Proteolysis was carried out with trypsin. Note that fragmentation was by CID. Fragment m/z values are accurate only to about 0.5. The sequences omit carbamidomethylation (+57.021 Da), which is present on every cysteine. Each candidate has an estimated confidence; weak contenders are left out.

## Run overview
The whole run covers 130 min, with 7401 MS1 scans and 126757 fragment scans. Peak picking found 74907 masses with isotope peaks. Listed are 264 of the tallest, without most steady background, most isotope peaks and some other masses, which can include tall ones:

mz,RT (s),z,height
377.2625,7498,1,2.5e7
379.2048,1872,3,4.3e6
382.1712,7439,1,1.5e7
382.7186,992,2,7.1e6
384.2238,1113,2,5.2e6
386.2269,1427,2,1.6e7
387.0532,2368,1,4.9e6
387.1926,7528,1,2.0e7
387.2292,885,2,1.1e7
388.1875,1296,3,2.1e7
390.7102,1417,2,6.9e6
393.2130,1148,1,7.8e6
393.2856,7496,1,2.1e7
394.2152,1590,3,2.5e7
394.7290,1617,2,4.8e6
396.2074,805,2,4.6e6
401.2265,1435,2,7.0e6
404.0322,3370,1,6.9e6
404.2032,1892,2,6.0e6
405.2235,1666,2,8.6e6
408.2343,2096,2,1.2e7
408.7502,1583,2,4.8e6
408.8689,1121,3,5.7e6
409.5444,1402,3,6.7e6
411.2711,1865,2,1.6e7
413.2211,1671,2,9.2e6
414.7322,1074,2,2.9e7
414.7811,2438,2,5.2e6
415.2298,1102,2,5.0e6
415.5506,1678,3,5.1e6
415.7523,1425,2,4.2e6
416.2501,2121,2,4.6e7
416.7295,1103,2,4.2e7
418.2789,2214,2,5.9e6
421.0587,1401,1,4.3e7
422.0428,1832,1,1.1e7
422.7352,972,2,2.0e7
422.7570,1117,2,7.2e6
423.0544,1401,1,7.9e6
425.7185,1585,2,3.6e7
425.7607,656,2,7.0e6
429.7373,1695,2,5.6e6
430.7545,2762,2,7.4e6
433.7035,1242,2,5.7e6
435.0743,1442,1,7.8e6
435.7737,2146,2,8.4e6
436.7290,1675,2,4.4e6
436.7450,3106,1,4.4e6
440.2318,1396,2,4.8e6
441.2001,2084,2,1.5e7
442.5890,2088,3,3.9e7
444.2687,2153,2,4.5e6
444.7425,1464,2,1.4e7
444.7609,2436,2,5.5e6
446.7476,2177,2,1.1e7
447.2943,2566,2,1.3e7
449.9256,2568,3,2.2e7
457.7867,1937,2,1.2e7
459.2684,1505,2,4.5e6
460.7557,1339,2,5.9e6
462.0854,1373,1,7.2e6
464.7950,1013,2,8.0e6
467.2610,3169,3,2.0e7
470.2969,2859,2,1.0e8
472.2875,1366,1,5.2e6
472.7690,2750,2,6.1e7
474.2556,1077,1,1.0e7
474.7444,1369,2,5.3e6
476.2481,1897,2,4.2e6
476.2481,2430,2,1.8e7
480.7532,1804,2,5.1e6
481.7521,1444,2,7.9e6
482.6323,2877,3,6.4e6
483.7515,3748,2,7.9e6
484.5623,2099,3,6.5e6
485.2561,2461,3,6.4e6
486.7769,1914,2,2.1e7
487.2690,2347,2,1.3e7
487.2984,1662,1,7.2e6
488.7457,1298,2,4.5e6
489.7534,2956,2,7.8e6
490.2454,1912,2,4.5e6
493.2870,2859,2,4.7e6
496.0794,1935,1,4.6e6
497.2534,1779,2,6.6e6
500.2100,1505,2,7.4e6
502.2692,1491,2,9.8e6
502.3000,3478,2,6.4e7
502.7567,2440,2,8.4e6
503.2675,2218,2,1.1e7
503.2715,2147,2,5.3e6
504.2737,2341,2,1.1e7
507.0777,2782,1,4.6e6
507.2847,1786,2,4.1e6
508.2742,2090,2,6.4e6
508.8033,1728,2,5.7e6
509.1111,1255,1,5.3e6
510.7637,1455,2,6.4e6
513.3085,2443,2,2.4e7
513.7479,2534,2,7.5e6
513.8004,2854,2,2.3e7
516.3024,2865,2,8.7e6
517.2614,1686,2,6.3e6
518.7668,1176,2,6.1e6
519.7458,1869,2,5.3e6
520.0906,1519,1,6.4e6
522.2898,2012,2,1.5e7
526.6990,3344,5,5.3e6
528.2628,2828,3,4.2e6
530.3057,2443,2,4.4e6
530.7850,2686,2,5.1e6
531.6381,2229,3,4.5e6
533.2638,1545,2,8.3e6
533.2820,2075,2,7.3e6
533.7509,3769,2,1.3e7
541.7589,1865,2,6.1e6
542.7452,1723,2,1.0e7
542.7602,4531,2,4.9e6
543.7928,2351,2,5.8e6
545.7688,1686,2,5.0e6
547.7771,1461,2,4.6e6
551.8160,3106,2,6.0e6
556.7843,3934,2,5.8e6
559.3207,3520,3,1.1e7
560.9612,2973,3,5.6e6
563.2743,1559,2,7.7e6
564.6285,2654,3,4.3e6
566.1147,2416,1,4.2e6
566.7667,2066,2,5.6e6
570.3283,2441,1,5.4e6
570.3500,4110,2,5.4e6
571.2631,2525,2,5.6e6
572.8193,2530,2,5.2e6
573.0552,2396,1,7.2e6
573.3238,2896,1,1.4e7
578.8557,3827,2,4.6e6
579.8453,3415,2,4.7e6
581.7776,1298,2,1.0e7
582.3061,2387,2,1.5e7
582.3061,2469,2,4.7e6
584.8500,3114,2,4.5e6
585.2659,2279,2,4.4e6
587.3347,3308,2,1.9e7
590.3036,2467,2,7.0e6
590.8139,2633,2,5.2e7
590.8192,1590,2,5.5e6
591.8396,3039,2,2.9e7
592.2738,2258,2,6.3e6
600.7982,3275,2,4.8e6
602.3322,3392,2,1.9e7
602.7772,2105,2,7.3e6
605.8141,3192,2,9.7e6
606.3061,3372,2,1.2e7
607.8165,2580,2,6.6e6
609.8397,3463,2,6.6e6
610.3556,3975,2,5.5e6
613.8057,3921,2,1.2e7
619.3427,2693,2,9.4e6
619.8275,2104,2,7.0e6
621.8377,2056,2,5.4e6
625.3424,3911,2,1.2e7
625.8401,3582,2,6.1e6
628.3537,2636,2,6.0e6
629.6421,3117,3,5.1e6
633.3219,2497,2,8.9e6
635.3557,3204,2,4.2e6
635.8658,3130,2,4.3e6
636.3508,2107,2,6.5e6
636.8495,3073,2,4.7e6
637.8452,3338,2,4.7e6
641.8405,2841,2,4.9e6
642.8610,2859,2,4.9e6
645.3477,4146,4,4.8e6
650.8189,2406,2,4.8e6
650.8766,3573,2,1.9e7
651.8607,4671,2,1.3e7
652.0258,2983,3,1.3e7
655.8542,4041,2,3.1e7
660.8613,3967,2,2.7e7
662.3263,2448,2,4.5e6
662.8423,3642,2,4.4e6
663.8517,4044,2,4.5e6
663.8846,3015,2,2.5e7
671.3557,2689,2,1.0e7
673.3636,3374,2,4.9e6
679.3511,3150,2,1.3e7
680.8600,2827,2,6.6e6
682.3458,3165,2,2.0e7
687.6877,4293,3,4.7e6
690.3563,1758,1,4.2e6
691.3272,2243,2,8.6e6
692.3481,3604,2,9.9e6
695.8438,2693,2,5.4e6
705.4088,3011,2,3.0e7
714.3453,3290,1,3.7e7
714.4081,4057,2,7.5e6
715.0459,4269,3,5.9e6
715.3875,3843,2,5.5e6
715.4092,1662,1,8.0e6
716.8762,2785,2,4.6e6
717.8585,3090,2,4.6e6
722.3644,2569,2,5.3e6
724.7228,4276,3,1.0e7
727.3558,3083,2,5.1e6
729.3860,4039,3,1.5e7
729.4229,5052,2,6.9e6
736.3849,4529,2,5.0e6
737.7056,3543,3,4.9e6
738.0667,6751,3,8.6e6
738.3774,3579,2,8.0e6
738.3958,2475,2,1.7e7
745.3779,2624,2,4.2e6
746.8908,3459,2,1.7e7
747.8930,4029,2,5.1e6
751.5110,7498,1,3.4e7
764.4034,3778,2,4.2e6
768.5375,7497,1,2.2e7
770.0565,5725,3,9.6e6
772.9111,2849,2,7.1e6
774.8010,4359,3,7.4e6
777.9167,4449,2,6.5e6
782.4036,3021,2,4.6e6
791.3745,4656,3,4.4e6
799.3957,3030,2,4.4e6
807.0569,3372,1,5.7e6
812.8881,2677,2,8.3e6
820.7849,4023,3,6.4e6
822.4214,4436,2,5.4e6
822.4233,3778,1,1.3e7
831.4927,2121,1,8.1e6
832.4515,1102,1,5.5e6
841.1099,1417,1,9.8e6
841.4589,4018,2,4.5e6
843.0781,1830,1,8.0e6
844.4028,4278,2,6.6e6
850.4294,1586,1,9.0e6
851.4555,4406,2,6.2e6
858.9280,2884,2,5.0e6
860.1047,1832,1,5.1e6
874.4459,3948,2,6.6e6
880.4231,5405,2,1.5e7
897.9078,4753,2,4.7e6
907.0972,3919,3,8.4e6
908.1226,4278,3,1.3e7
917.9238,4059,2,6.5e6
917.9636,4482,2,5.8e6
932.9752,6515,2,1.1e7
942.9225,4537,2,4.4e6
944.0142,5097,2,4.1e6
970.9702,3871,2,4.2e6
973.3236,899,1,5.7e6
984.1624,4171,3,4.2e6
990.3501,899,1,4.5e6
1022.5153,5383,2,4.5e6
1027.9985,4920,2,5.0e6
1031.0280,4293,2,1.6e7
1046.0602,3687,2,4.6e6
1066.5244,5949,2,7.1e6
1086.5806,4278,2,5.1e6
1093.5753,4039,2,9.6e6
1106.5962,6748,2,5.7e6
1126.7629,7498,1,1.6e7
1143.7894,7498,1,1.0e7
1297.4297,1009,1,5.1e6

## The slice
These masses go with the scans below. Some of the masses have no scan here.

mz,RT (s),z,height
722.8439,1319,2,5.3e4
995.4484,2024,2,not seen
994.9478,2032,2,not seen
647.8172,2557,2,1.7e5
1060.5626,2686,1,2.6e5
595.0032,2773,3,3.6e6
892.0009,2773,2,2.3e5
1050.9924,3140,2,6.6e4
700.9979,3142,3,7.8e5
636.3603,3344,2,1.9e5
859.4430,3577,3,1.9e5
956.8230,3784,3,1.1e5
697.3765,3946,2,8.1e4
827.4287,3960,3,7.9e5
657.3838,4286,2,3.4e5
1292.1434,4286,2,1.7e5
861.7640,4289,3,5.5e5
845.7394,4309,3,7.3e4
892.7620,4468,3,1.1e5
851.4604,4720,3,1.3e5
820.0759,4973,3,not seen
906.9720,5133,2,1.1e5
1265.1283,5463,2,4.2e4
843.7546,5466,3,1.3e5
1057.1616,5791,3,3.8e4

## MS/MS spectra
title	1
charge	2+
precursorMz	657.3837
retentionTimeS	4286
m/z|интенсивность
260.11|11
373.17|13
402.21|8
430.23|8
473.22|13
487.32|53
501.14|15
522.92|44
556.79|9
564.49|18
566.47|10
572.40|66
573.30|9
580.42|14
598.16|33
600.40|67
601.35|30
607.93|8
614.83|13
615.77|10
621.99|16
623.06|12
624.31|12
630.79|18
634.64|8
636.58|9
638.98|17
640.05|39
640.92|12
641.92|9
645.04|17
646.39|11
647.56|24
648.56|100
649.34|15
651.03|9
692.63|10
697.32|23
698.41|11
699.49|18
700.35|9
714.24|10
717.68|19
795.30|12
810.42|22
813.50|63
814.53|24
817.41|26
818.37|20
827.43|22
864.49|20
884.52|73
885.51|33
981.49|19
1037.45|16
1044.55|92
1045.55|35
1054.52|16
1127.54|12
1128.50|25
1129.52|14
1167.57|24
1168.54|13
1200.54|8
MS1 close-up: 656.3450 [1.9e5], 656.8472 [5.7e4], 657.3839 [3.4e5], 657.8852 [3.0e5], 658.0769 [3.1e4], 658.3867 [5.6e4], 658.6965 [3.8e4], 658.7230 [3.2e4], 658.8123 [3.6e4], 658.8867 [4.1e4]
Best match: LGVCANVLNLLK - very strong
Matched peaks:
| m/z | ion |
|---|---|
| 260.11 | y2 |
| 373.17 | y3 |
| 402.21 | a4 |
| 430.23 | b4 |
| 473.22 | a5 |
| 487.32 | y4 |
| 501.14 | b5 |
| 522.92 | y9²⁺ |
| 572.40 | y10²⁺ |
| 600.40 | y5 |
| 601.35 | y5 isotope |
| 648.56 | precursor-H2O²⁺ |
| 697.32 | b7-NH3 |
| 698.41 | b7-NH3 isotope |
| 699.49 | y6 |
| 700.35 | y6 isotope |
| 714.24 | b7 |
| 810.42 | b8-NH3 |
| 813.50 | y7 |
| 814.53 | y7 isotope |
| 827.43 | b8 |
| 884.52 | y8 |
| 885.51 | y8 isotope |
| 1037.45 | b10-NH3 |
| 1044.55 | y9 |
| 1045.55 | y9 isotope |
| 1054.52 | b10 |
| 1167.57 | b11 |
| 1168.54 | b11 isotope |
| 1200.54 | y11 |

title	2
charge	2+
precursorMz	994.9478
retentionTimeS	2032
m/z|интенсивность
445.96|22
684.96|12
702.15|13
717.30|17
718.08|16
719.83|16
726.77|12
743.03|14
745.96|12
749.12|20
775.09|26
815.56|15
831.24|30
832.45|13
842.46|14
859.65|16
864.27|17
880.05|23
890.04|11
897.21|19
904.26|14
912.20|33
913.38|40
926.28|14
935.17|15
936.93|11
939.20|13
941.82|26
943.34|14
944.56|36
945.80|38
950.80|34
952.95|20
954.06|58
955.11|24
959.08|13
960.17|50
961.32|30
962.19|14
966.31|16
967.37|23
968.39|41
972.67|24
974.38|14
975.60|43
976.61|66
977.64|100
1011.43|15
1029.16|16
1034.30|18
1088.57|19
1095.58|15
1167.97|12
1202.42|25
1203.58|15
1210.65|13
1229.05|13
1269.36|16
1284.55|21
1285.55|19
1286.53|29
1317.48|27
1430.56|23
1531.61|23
Best match: ENTLTLDNQENNNQEGR - strong
Matched peaks:
| m/z | ion |
|---|---|
| 717.30 | y6 |
| 831.24 | y7 |
| 943.34 | y8-NH3 |
| 960.17 | y8 |
| 961.32 | y8 isotope |
| 1011.43 | b9-H2O |
| 1202.42 | y10 |
| 1203.58 | y10 isotope |
| 1317.48 | y11 |
| 1430.56 | y12 |
| 1531.61 | y13 |

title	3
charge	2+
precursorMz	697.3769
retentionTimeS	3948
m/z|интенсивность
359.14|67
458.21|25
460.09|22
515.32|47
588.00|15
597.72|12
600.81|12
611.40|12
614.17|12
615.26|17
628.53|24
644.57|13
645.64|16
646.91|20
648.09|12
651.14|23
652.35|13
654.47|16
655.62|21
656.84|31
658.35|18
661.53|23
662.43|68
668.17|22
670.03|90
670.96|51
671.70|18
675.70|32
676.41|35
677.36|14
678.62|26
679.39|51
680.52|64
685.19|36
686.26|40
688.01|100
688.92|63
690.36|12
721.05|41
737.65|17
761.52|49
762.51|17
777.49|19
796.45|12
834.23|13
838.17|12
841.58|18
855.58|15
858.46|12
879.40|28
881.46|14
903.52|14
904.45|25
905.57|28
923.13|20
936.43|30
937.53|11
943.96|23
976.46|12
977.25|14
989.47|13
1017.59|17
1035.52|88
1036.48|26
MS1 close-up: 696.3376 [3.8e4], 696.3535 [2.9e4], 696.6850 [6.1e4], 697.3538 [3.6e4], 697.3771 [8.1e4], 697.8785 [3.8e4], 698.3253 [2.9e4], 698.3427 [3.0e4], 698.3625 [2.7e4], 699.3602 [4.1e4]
Best match: FTQIFEIGVPSR - very strong
Matched peaks:
| m/z | ion |
|---|---|
| 359.14 | y3 |
| 458.21 | y4 |
| 515.32 | y5 |
| 688.01 | precursor-H2O²⁺ |
| 879.40 | b7 |
| 904.45 | y8 |
| 936.43 | b8 |
| 937.53 | b8 isotope |
| 1017.59 | y9 or b9-H2O |
| 1035.52 | b9 |
| 1036.48 | b9 isotope |

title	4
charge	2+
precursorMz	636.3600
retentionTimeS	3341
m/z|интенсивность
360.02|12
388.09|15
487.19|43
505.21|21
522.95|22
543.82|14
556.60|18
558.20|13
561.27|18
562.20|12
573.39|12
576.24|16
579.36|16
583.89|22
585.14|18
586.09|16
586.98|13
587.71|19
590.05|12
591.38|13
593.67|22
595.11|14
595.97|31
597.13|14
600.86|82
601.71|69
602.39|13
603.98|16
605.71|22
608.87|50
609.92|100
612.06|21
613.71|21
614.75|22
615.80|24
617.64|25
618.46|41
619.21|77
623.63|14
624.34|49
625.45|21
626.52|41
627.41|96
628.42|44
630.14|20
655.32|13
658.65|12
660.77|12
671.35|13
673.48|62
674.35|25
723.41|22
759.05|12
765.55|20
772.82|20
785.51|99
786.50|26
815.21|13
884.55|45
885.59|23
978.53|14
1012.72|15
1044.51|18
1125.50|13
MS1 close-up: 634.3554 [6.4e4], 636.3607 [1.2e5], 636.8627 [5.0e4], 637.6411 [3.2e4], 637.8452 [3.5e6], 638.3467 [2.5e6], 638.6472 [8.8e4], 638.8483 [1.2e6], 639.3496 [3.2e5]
Best match: VGACVNALNLIK - very strong
Matched peaks:
| m/z | ion |
|---|---|
| 388.09 | b4 |
| 487.19 | b5 or y4 |
| 522.95 | y9²⁺ |
| 627.41 | precursor-H2O²⁺ |
| 655.32 | b7-NH3 |
| 671.35 | y6 |
| 785.51 | y7 |
| 786.50 | y7 isotope |
| 884.55 | y8 |
| 885.59 | y8 isotope |
| 1012.72 | b10 |
| 1044.51 | y9 |
| 1125.50 | b11 |

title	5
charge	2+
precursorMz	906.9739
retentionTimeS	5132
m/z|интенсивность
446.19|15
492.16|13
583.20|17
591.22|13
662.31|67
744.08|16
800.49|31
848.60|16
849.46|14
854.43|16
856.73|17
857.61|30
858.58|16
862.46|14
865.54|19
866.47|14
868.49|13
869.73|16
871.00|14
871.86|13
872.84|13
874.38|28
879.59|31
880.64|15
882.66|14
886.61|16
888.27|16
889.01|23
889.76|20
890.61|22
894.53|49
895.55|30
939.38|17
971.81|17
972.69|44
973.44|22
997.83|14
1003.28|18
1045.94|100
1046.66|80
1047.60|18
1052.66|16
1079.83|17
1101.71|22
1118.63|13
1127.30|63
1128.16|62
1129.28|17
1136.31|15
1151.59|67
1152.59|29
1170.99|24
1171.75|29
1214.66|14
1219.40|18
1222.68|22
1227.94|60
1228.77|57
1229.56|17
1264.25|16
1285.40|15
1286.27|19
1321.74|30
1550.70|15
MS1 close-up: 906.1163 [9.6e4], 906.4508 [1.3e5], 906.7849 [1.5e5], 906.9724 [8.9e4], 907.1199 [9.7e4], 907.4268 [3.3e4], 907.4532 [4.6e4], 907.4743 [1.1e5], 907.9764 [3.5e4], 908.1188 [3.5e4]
Best match: VALQSPDVELVAVNDPF - moderate
Matched peaks:
| m/z | ion |
|---|---|
| 492.16 | y4 |
| 591.22 | y5 |
| 662.31 | y6 |
| 874.38 | y8 |
| 939.38 | b9 |
| 1052.66 | b10 |
| 1151.59 | b11 |
| 1152.59 | b11 isotope |
| 1222.68 | b12 |
| 1321.74 | b13 |
| 1550.70 | b15 |

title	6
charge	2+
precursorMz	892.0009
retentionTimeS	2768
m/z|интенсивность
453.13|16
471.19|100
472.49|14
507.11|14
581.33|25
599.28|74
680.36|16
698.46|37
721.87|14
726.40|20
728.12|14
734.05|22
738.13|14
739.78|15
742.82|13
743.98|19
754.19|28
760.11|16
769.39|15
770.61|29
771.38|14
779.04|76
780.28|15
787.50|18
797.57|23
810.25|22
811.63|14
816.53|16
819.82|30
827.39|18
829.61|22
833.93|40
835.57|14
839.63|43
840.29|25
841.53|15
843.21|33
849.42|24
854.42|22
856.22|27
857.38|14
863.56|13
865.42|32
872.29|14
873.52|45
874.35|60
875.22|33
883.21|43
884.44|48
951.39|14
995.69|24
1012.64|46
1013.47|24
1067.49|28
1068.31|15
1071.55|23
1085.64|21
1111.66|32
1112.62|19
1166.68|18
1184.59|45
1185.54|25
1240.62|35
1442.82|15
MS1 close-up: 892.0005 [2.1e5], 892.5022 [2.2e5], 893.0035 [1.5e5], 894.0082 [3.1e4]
Best match: LINSDEVQSVVKPINK - very strong
Matched peaks:
| m/z | ion |
|---|---|
| 453.13 | y4-H2O |
| 471.19 | y4 |
| 581.33 | y5-H2O |
| 599.28 | y5 |
| 680.36 | y6-H2O |
| 698.46 | y6 |
| 721.87 | y13²⁺ |
| 779.04 | y14²⁺ |
| 797.57 | y7 |
| 835.57 | y15²⁺ |
| 883.21 | precursor-H2O²⁺ |
| 884.44 | y8 |
| 1012.64 | y9 |
| 1013.47 | y9 isotope |
| 1067.49 | b10-H2O |
| 1068.31 | b10-H2O isotope |
| 1111.66 | y10 |
| 1112.62 | y10 isotope |
| 1184.59 | b11 |
| 1185.54 | b11 isotope |
| 1240.62 | y11 |
| 1442.82 | y13 |

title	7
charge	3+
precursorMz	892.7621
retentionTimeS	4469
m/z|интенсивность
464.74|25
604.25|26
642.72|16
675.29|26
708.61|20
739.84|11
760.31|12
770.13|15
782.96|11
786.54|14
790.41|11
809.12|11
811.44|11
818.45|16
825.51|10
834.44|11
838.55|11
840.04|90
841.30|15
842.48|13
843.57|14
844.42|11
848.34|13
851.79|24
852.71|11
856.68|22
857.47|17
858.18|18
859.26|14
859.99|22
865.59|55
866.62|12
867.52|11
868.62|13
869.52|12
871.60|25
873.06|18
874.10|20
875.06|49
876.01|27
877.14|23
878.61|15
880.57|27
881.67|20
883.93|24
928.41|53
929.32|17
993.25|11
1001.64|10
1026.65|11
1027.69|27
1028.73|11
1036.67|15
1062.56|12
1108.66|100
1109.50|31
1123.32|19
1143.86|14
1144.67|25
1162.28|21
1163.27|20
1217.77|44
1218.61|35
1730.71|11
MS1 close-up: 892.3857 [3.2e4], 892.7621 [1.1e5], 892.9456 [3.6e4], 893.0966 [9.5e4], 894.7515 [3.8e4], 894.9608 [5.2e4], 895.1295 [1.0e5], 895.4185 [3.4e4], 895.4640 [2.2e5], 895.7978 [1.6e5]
Best match: QIFAPYSPHLFPDSFPGVAPGDCR with an M+1 precursor - strong
Matched peaks:
| m/z | ion |
|---|---|
| 464.74 | y9²⁺ |
| 604.25 | y5 |
| 675.29 | y6 |
| 790.41 | b7-NH3 |
| 865.59 | b15-H2O²⁺ |
| 928.41 | y9 |
| 929.32 | y9 isotope |
| 1027.69 | b19-H2O²⁺ |
| 1036.67 | b19²⁺ |
| 1108.66 | y20²⁺ |
| 1162.28 | b22-H2O²⁺ or y11 |
| 1217.77 | y22²⁺ |

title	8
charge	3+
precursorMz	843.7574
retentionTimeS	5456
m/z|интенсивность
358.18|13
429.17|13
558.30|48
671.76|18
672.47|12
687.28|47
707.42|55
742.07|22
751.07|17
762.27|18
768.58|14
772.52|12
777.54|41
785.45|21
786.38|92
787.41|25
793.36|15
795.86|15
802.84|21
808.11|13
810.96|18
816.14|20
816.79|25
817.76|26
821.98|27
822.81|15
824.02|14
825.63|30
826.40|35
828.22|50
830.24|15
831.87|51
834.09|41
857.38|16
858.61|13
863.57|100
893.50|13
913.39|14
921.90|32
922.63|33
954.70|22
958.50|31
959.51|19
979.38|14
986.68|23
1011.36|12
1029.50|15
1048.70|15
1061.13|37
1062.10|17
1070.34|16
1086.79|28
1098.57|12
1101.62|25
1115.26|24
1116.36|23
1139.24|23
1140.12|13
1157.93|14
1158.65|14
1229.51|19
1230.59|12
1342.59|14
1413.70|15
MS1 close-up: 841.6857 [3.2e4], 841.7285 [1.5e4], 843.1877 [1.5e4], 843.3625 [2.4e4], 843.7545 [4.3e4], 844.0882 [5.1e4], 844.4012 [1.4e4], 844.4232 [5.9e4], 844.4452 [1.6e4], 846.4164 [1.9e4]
Best match: YAGVTYADLFQLASATAVEEAGGPK - very strong
Matched peaks:
| m/z | ion |
|---|---|
| 358.18 | y4 |
| 429.17 | y5 or y9²⁺ |
| 558.30 | y6 |
| 671.76 | b12²⁺ |
| 687.28 | y7 |
| 707.42 | b13²⁺ |
| 742.07 | b14-H2O²⁺ |
| 751.07 | b14²⁺ |
| 777.54 | b15-H2O²⁺ |
| 786.38 | y8 |
| 787.41 | y8 isotope |
| 857.38 | y9 |
| 863.57 | b17-H2O²⁺ |
| 893.50 | y18-H2O²⁺ |
| 921.90 | b18²⁺ |
| 958.50 | y10 |
| 959.51 | y10 isotope |
| 986.68 | b19²⁺ |
| 1029.50 | y11 |
| 1061.13 | y21-H2O²⁺ |
| 1070.34 | y21²⁺ |
| 1086.79 | b21²⁺ |
| 1098.57 | y12-H2O |
| 1101.62 | b10 |
| 1115.26 | b22²⁺ |
| 1139.24 | y23-H2O²⁺ |
| 1229.51 | b11 |
| 1230.59 | b11 isotope |
| 1342.59 | b12 |
| 1413.70 | b13 |

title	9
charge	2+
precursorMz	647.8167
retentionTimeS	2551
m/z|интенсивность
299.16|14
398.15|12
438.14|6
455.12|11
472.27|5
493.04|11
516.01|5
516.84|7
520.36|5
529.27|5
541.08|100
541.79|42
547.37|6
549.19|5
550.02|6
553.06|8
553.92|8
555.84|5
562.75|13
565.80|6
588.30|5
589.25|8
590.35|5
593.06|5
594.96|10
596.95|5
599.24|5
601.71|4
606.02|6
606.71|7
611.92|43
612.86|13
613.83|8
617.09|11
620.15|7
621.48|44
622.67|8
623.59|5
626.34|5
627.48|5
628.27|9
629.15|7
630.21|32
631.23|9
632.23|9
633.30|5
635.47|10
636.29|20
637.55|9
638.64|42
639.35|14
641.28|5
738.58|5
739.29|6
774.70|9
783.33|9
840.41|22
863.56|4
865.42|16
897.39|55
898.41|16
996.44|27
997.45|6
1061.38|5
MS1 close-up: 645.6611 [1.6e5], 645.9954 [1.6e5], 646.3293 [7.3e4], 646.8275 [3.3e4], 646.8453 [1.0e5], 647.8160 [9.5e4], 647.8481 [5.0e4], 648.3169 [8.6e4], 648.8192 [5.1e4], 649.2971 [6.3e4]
Best match: GLQVGGFSEDASK - very strong
Matched peaks:
| m/z | ion |
|---|---|
| 299.16 | b3 |
| 398.15 | b4 |
| 438.14 | b5-NH3 |
| 455.12 | b5 |
| 549.19 | y5 |
| 562.75 | y11²⁺ |
| 636.29 | y6 |
| 638.64 | precursor-H2O²⁺ |
| 641.28 | b7-H2O |
| 783.33 | y7 |
| 840.41 | y8 |
| 897.39 | y9 |
| 898.41 | y9 isotope |
| 996.44 | y10 |
| 997.45 | y10 isotope |
| 1061.38 | b11 |

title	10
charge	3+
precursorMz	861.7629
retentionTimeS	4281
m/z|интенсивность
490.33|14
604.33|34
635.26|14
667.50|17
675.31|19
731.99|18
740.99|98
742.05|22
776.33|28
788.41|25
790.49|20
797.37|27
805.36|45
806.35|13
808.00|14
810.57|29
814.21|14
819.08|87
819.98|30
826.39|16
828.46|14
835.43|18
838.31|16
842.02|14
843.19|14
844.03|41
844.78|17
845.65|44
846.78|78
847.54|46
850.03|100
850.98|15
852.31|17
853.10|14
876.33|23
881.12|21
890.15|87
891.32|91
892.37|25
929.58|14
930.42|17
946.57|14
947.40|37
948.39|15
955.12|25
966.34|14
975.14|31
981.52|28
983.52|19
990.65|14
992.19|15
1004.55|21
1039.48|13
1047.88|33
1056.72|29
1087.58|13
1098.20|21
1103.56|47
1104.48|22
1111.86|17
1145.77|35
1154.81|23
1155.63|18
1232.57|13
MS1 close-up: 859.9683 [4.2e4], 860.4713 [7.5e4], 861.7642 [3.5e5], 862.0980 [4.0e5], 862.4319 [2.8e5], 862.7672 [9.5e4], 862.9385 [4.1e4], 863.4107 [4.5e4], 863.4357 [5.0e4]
Best match: ANASQYGLAAGVFTNNLDTANTLTR - very strong
Matched peaks:
| m/z | ion |
|---|---|
| 490.33 | y4 |
| 604.33 | y5 |
| 635.26 | b6 |
| 667.50 | y12²⁺ or b14-H2O²⁺ |
| 675.31 | y6 |
| 740.99 | y13²⁺ |
| 776.33 | y7 |
| 790.49 | y14²⁺ or b16²⁺ |
| 805.36 | b8 |
| 806.35 | b8 isotope |
| 819.08 | y15²⁺ |
| 846.78 | b17²⁺ |
| 876.33 | b9 |
| 890.15 | y17²⁺ |
| 891.32 | y8 |
| 892.37 | y8 isotope |
| 930.42 | b10-NH3 |
| 946.57 | y18²⁺ |
| 947.40 | b10 |
| 948.39 | b10 isotope |
| 955.12 | b19²⁺ |
| 975.14 | y19²⁺ |
| 990.65 | b20²⁺ |
| 1004.55 | y9 |
| 1047.88 | b21²⁺ |
| 1056.72 | y20²⁺ |
| 1098.20 | b22²⁺ |
| 1103.56 | b12 |
| 1104.48 | b12 isotope |
| 1145.77 | b23-H2O²⁺ |
| 1154.81 | b23²⁺ |
| 1232.57 | y11 |

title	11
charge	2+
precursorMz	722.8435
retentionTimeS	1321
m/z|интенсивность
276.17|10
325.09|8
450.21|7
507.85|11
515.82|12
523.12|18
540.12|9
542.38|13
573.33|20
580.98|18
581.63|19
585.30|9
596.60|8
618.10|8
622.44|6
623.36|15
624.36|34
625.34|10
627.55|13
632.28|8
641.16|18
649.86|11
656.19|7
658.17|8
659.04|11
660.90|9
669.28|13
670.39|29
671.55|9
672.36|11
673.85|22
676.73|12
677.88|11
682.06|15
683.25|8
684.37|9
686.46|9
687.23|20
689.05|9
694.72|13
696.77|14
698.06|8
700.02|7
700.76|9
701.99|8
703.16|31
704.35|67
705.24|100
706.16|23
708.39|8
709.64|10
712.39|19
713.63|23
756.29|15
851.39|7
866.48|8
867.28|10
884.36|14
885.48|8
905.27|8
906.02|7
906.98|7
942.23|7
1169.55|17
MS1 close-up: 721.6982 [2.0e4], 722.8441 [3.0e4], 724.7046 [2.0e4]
Best match: FQADVQTDQGAHK - strong
Matched peaks:
| m/z | ion |
|---|---|
| 276.17 | b2 |
| 523.12 | y5-NH3 |
| 540.12 | y5 |
| 585.30 | y11²⁺ |
| 756.29 | y7 |
| 866.48 | y8-H2O |
| 884.36 | y8 |
| 885.48 | y8 isotope |
| 905.27 | b8 |
| 1169.55 | y11 |

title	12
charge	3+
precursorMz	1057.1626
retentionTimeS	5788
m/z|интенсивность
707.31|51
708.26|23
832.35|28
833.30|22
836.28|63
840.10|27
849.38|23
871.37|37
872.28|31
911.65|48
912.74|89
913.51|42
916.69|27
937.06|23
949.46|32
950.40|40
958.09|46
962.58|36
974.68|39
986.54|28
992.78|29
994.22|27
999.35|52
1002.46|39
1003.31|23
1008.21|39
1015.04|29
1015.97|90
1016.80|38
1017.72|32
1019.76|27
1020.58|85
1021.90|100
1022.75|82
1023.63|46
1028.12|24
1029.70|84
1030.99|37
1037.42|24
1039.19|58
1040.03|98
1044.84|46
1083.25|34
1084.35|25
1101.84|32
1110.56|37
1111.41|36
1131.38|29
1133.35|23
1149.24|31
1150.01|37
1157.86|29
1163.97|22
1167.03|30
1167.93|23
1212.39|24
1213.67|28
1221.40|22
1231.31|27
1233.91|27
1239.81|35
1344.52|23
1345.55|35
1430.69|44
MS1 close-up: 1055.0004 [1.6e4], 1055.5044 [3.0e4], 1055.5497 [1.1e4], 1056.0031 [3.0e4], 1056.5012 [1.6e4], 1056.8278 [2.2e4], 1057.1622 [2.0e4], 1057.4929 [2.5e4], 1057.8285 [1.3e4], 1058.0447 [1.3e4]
Best match: LCDNDPGVMGATLCPLYDLILEDPNAYK with an M+2 precursor - weak / LCDN[+0.9840]DPGVMGATLCPLYDLILEDPNAYK with an M+1 precursor - very weak
Deamidation and a 13C precursor both add about 1 Da.
Matched peaks for the leading candidate:
| m/z | ion |
|---|---|
| 707.31 | y6 |
| 708.26 | y6 isotope |
| 832.35 | y14²⁺ |
| 836.28 | y7 |
| 871.37 | b8 |
| 912.74 | y15²⁺ |
| 949.46 | y8 |
| 1002.46 | b9 |
| 1003.31 | b9 isotope |
| 1019.76 | y17²⁺ |
| 1149.24 | y20²⁺ |
| 1167.03 | b21²⁺ |
| 1231.31 | b22²⁺ or b12 |
| 1344.52 | b13 |

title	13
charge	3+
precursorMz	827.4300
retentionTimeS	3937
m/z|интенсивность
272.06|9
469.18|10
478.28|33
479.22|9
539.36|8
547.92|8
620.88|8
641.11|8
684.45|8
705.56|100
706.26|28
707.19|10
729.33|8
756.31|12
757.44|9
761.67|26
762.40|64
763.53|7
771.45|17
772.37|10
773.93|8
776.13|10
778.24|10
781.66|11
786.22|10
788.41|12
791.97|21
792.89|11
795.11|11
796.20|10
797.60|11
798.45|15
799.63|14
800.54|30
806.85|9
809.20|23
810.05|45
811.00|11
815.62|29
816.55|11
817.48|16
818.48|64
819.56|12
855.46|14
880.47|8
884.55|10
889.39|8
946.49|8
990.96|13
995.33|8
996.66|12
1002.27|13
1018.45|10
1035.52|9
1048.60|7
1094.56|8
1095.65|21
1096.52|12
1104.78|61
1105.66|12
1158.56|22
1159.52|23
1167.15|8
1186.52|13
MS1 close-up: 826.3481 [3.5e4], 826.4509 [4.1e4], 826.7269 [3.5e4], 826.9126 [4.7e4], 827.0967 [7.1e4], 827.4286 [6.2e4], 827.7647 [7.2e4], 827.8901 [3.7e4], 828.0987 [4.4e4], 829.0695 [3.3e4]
Best match: VFELLHSPCSTNPIISNANLPR with an M+1 precursor - weak
Matched peaks:
| m/z | ion |
|---|---|
| 272.06 | y2 |
| 547.92 | y10²⁺ |
| 684.45 | y6 |
| 771.45 | y7 |
| 772.37 | y7 isotope |
| 798.45 | b14²⁺ or a7 |
| 818.48 | y15-H2O²⁺ |
| 884.55 | y8 |
| 889.39 | b16-H2O²⁺ |
| 946.49 | b17-H2O²⁺ |
| 990.96 | b18²⁺ |
| 1094.56 | y10 |
| 1095.65 | b20-H2O²⁺ |
| 1104.78 | b20²⁺ |

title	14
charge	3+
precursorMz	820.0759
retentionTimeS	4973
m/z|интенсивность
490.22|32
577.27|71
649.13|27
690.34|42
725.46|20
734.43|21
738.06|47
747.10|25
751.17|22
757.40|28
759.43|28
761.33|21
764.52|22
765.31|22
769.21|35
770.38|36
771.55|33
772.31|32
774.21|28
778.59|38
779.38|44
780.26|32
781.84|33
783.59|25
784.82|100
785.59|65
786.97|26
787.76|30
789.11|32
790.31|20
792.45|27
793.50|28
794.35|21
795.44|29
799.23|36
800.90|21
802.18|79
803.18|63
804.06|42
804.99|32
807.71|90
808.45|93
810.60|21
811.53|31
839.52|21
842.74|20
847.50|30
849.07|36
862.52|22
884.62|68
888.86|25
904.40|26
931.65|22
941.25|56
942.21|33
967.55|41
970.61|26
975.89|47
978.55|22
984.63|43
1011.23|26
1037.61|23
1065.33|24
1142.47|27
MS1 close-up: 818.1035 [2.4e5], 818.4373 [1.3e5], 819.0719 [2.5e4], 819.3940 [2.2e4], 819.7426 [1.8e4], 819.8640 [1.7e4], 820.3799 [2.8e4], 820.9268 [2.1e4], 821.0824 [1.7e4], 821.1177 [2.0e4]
Best match: ENLDLSDLNTSLPAAAAALSAEDR with an M+1 precursor - strong
Matched peaks:
| m/z | ion |
|---|---|
| 490.22 | y4 |
| 577.27 | y5 |
| 690.34 | y6 |
| 761.33 | y7 |
| 779.38 | y16²⁺ |
| 849.07 | b17²⁺ |
| 884.62 | b18²⁺ |
| 941.25 | b19²⁺ |
| 984.63 | b20²⁺ |
| 1011.23 | b21-H2O²⁺ |
| 1142.47 | y12 or b23²⁺ |

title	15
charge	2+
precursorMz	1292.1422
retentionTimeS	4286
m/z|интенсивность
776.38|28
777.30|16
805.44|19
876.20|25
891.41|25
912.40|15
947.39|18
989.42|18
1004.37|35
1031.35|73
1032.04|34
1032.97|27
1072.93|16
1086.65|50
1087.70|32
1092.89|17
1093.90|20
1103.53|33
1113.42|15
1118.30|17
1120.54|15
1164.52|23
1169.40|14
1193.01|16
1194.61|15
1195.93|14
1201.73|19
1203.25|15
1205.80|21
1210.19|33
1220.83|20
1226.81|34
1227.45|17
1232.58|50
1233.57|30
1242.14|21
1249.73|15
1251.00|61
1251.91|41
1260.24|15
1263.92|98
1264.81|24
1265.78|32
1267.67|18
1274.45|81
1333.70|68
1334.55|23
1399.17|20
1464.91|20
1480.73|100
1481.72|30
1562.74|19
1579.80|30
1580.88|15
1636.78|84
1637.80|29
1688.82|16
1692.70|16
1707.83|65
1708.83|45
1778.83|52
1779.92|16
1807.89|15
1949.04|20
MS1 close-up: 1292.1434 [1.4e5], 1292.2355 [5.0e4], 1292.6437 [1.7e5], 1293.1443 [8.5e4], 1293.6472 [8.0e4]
Same neutral mass as scan 10, in a different charge state and at about the same time. Shared peaks include scan 10's b8, b10, b12, y7, y8 and y11.
Best match: ANASQYGLAAGVFTNNLDTANTLTR - very strong
Matched peaks:
| m/z | ion |
|---|---|
| 776.38 | y7 |
| 805.44 | b8 |
| 891.41 | y8 |
| 947.39 | b10 |
| 1004.37 | b11 or y9 |
| 1103.53 | b12 |
| 1120.54 | y21²⁺ |
| 1164.52 | y22²⁺ |
| 1232.58 | y11 |
| 1333.70 | y12 |
| 1334.55 | y12 isotope |
| 1480.73 | y13 |
| 1481.72 | y13 isotope |
| 1562.74 | y14-NH3 or b16-NH3 |
| 1579.80 | y14 |
| 1580.88 | y14 isotope |
| 1636.78 | y15 |
| 1637.80 | y15 isotope |
| 1692.70 | b17 |
| 1707.83 | y16 |
| 1708.83 | y16 isotope |
| 1778.83 | y17 |
| 1779.92 | y17 isotope |
| 1807.89 | b18 |
| 1949.04 | y19 |

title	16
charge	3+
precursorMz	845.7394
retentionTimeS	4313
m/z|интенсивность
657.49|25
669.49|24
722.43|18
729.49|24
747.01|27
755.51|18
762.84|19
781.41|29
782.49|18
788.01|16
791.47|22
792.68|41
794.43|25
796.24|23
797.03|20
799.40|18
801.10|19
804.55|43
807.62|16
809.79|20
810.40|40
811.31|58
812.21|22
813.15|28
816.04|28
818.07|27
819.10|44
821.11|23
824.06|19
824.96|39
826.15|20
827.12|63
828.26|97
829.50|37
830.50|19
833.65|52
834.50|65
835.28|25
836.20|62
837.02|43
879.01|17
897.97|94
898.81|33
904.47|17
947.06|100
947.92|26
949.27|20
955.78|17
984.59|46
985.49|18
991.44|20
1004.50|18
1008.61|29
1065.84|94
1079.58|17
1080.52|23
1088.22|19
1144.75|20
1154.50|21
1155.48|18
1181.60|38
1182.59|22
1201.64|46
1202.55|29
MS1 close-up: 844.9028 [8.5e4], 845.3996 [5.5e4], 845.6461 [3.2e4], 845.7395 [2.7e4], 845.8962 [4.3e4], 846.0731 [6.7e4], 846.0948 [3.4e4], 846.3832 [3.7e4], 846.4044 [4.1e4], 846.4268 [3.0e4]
Best match: EYHLIDGGVAANNPTMAAMSMITK - strong
Matched peaks:
| m/z | ion |
|---|---|
| 781.41 | y7 |
| 782.49 | y7 isotope |
| 828.26 | b7 |
| 984.59 | b9 |
| 985.49 | b9 isotope |
| 1088.22 | b21²⁺ |
| 1144.75 | b22²⁺ |
| 1181.60 | y11 |
| 1182.59 | y11 isotope |

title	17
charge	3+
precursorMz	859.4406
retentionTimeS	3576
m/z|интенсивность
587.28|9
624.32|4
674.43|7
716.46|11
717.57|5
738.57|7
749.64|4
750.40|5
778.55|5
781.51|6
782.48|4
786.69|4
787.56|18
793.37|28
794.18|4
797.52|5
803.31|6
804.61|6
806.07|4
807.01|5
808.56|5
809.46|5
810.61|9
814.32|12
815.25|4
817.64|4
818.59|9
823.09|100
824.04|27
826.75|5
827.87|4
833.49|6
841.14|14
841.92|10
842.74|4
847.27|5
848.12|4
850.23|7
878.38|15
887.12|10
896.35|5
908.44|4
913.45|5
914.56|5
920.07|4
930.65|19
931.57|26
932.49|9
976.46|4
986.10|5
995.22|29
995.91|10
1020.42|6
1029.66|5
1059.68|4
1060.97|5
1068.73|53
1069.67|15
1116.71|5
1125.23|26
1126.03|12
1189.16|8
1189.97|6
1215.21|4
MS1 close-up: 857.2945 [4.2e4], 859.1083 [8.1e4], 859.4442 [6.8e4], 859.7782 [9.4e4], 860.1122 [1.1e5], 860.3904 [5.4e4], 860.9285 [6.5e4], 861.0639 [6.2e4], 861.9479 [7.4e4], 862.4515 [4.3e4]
Best match: VVQIFESQPSLHNNSSALSQYVK with an M+1 precursor - strong
Matched peaks:
| m/z | ion |
|---|---|
| 587.28 | b5 |
| 624.32 | y5 |
| 716.46 | b6 |
| 717.57 | b6 isotope |
| 793.37 | y21³⁺ |
| 808.56 | y7 |
| 823.09 | y15²⁺ |
| 841.14 | b15²⁺ |
| 887.12 | y16²⁺ |
| 930.65 | y17²⁺ |
| 931.57 | b8 |
| 932.49 | b8 isotope |
| 995.22 | y18²⁺ |
| 1068.73 | y19²⁺ |
| 1125.23 | y20²⁺ |
| 1189.16 | y21²⁺ |
| 1215.21 | b22²⁺ |

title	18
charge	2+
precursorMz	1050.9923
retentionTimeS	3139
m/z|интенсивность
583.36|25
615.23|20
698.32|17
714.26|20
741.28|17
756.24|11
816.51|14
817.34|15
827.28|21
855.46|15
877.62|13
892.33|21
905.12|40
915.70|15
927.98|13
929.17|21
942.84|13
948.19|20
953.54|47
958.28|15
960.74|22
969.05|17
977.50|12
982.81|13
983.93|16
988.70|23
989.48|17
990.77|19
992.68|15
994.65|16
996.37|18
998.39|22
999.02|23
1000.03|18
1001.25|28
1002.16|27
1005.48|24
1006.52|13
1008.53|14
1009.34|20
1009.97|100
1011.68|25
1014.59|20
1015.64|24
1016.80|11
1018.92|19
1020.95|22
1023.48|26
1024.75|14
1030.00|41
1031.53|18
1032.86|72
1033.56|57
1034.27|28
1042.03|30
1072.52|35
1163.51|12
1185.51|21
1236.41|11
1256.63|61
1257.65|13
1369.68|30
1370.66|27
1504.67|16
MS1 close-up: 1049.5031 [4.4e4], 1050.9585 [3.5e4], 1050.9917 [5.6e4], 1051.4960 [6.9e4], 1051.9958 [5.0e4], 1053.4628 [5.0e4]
Best match: EGTCQGVIALNMEDGTLHR - strong
Matched peaks:
| m/z | ion |
|---|---|
| 583.36 | y5 |
| 615.23 | b6-H2O |
| 698.32 | y6 |
| 714.26 | b7-H2O |
| 817.34 | a8 |
| 1042.03 | precursor-H2O²⁺ |
| 1072.52 | y9 |
| 1185.51 | y10 |
| 1256.63 | y11 |
| 1257.65 | y11 isotope |
| 1369.68 | y12 |
| 1370.66 | y12 isotope |

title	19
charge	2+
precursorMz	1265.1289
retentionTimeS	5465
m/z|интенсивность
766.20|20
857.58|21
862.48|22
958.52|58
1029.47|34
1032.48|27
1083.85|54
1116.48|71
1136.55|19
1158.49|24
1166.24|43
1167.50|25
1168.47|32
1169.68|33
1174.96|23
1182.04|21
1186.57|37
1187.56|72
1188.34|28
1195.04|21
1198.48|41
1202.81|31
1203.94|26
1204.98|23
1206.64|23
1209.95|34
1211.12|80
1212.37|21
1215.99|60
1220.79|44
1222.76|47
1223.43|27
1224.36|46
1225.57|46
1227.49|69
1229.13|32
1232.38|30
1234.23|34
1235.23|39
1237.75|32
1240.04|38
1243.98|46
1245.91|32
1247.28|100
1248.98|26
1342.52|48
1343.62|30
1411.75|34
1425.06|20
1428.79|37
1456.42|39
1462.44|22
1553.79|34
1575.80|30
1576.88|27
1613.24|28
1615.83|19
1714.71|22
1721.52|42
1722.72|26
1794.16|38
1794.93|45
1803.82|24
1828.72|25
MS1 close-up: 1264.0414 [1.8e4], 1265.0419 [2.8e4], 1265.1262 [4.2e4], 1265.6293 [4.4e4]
The same neutral mass as scan 8, at another charge and at about the same time. The peaks in common include scan 8's b12, y9, y10 and y11.
Best match: YAGVTYADLFQLASATAVEEAGGPK - strong
Matched peaks:
| m/z | ion |
|---|---|
| 857.58 | y9 |
| 958.52 | y10 |
| 1029.47 | y11 |
| 1116.48 | y12 |
| 1187.56 | y13 |
| 1342.52 | b12 |
| 1343.62 | b12 isotope |
| 1428.79 | y15 |
| 1553.79 | b15-H2O |
| 1575.80 | y16 |
| 1576.88 | y16 isotope |
| 1803.82 | y18 |

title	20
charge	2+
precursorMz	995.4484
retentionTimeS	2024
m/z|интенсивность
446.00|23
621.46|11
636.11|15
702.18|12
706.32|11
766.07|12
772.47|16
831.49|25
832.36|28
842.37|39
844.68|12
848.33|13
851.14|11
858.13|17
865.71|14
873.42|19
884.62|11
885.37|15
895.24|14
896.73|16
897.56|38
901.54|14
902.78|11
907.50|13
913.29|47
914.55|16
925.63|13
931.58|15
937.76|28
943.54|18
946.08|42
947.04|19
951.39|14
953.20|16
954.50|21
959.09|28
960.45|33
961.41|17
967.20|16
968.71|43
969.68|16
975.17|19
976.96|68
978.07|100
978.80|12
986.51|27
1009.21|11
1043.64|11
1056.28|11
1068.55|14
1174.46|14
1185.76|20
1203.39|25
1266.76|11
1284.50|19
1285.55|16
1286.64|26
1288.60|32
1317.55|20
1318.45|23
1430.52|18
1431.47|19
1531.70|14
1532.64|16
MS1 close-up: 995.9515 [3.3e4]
Best match: ENTLTLDNQENNNQEGR with an M+1 precursor - moderate
Matched peaks:
| m/z | ion |
|---|---|
| 831.49 | y7 |
| 873.42 | y15²⁺ or a8 |
| 901.54 | b8 |
| 960.45 | y8 |
| 961.41 | y8 isotope |
| 1317.55 | y11 |
| 1430.52 | y12 |
| 1431.47 | y12 isotope |
| 1531.70 | y13 |
| 1532.64 | y13 isotope |

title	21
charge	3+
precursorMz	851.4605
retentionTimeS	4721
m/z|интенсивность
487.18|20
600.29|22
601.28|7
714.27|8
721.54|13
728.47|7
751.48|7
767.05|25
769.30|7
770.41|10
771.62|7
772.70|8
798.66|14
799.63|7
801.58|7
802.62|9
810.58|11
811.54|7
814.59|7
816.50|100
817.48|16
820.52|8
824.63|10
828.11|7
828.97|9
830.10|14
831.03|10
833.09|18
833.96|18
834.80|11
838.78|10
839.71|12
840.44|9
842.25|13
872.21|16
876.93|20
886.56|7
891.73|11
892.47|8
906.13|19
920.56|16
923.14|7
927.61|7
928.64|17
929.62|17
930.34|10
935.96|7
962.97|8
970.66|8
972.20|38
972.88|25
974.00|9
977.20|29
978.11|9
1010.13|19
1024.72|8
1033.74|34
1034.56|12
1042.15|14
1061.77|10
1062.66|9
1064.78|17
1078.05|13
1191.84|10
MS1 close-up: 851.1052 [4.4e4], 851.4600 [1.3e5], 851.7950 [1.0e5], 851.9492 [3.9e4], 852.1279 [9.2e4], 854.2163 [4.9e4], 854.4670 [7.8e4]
Best match: VADLAQVISLDRDEEQGILGAALR - weak / VADLAQVISLDRDEEQGILGAAIR - weak
Mass alone cannot separate the I and L versions.
Matched peaks for the leading candidate:
| m/z | ion |
|---|---|
| 487.18 | y5 |
| 600.29 | y6 |
| 601.28 | y6 isotope |
| 714.27 | y13²⁺ |
| 770.41 | y8 |
| 810.58 | b8 |
| 811.54 | b8 isotope |
| 872.21 | y16²⁺ |
| 891.73 | b16²⁺ |
| 920.56 | b17²⁺ |
| 928.64 | y17²⁺ |
| 977.20 | b18²⁺ |
| 1033.74 | b19²⁺ |
| 1042.15 | y19²⁺ |
| 1191.84 | y22²⁺ |

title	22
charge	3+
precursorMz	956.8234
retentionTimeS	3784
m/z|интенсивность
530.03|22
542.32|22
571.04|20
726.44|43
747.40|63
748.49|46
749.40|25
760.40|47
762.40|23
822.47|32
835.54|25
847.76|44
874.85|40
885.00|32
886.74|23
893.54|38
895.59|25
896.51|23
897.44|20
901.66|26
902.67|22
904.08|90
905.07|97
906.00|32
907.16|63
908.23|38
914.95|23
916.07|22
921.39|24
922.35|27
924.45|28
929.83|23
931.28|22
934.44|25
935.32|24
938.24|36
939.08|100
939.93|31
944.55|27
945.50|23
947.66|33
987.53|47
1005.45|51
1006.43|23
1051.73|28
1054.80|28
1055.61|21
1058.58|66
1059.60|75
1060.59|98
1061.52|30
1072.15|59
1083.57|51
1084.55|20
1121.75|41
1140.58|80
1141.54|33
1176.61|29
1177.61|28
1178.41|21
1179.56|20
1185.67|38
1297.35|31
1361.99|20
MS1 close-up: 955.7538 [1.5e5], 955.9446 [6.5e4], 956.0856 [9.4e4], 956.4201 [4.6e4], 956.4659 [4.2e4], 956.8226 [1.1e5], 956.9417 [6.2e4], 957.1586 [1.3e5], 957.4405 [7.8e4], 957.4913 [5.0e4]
Best match: AVQSLQVGNGLEESTSQGPLINEAAVEK - strong
Matched peaks:
| m/z | ion |
|---|---|
| 542.32 | y10²⁺ |
| 571.04 | y11²⁺ |
| 726.44 | b7 |
| 760.40 | y7 |
| 893.54 | b18²⁺ |
| 901.66 | y17²⁺ |
| 1072.15 | y21²⁺ |
| 1083.57 | y10 |
| 1084.55 | y10 isotope |
| 1121.75 | y22²⁺ |
| 1140.58 | y11 |
| 1141.54 | y11 isotope |
| 1176.61 | b23²⁺ or y23-H2O²⁺ |
| 1185.67 | y23²⁺ |
| 1297.35 | b26²⁺ |
| 1361.99 | b27²⁺ |

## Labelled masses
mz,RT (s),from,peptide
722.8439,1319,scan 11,FQADVQTDQGAHK
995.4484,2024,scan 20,ENTLTLDNQENNNQEGR with an M+1 precursor (uncertain)
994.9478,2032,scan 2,ENTLTLDNQENNNQEGR
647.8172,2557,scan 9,GLQVGGFSEDASK
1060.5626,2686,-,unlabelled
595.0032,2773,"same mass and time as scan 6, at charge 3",LINSDEVQSVVKPINK
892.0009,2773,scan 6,LINSDEVQSVVKPINK
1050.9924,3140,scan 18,EGTCQGVIALNMEDGTLHR
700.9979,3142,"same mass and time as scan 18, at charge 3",EGTCQGVIALNMEDGTLHR
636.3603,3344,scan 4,VGACVNALNLIK
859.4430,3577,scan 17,VVQIFESQPSLHNNSSALSQYVK with an M+1 precursor
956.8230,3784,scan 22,AVQSLQVGNGLEESTSQGPLINEAAVEK
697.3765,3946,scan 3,FTQIFEIGVPSR
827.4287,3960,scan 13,VFELLHSPCSTNPIISNANLPR with an M+1 precursor (uncertain)
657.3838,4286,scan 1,LGVCANVLNLLK
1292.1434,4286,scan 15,ANASQYGLAAGVFTNNLDTANTLTR
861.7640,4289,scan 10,ANASQYGLAAGVFTNNLDTANTLTR
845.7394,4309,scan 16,EYHLIDGGVAANNPTMAAMSMITK
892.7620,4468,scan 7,QIFAPYSPHLFPDSFPGVAPGDCR with an M+1 precursor
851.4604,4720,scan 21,VADLAQVISLDRDEEQGILGAALR (I or L uncertain)
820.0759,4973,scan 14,ENLDLSDLNTSLPAAAAALSAEDR with an M+1 precursor
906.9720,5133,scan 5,VALQSPDVELVAVNDPF (uncertain)
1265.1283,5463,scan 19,YAGVTYADLFQLASATAVEEAGGPK
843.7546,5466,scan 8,YAGVTYADLFQLASATAVEEAGGPK
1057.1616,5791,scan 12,LCDNDPGVMGATLCPLYDLILEDPNAYK with an M+2 precursor (uncertain)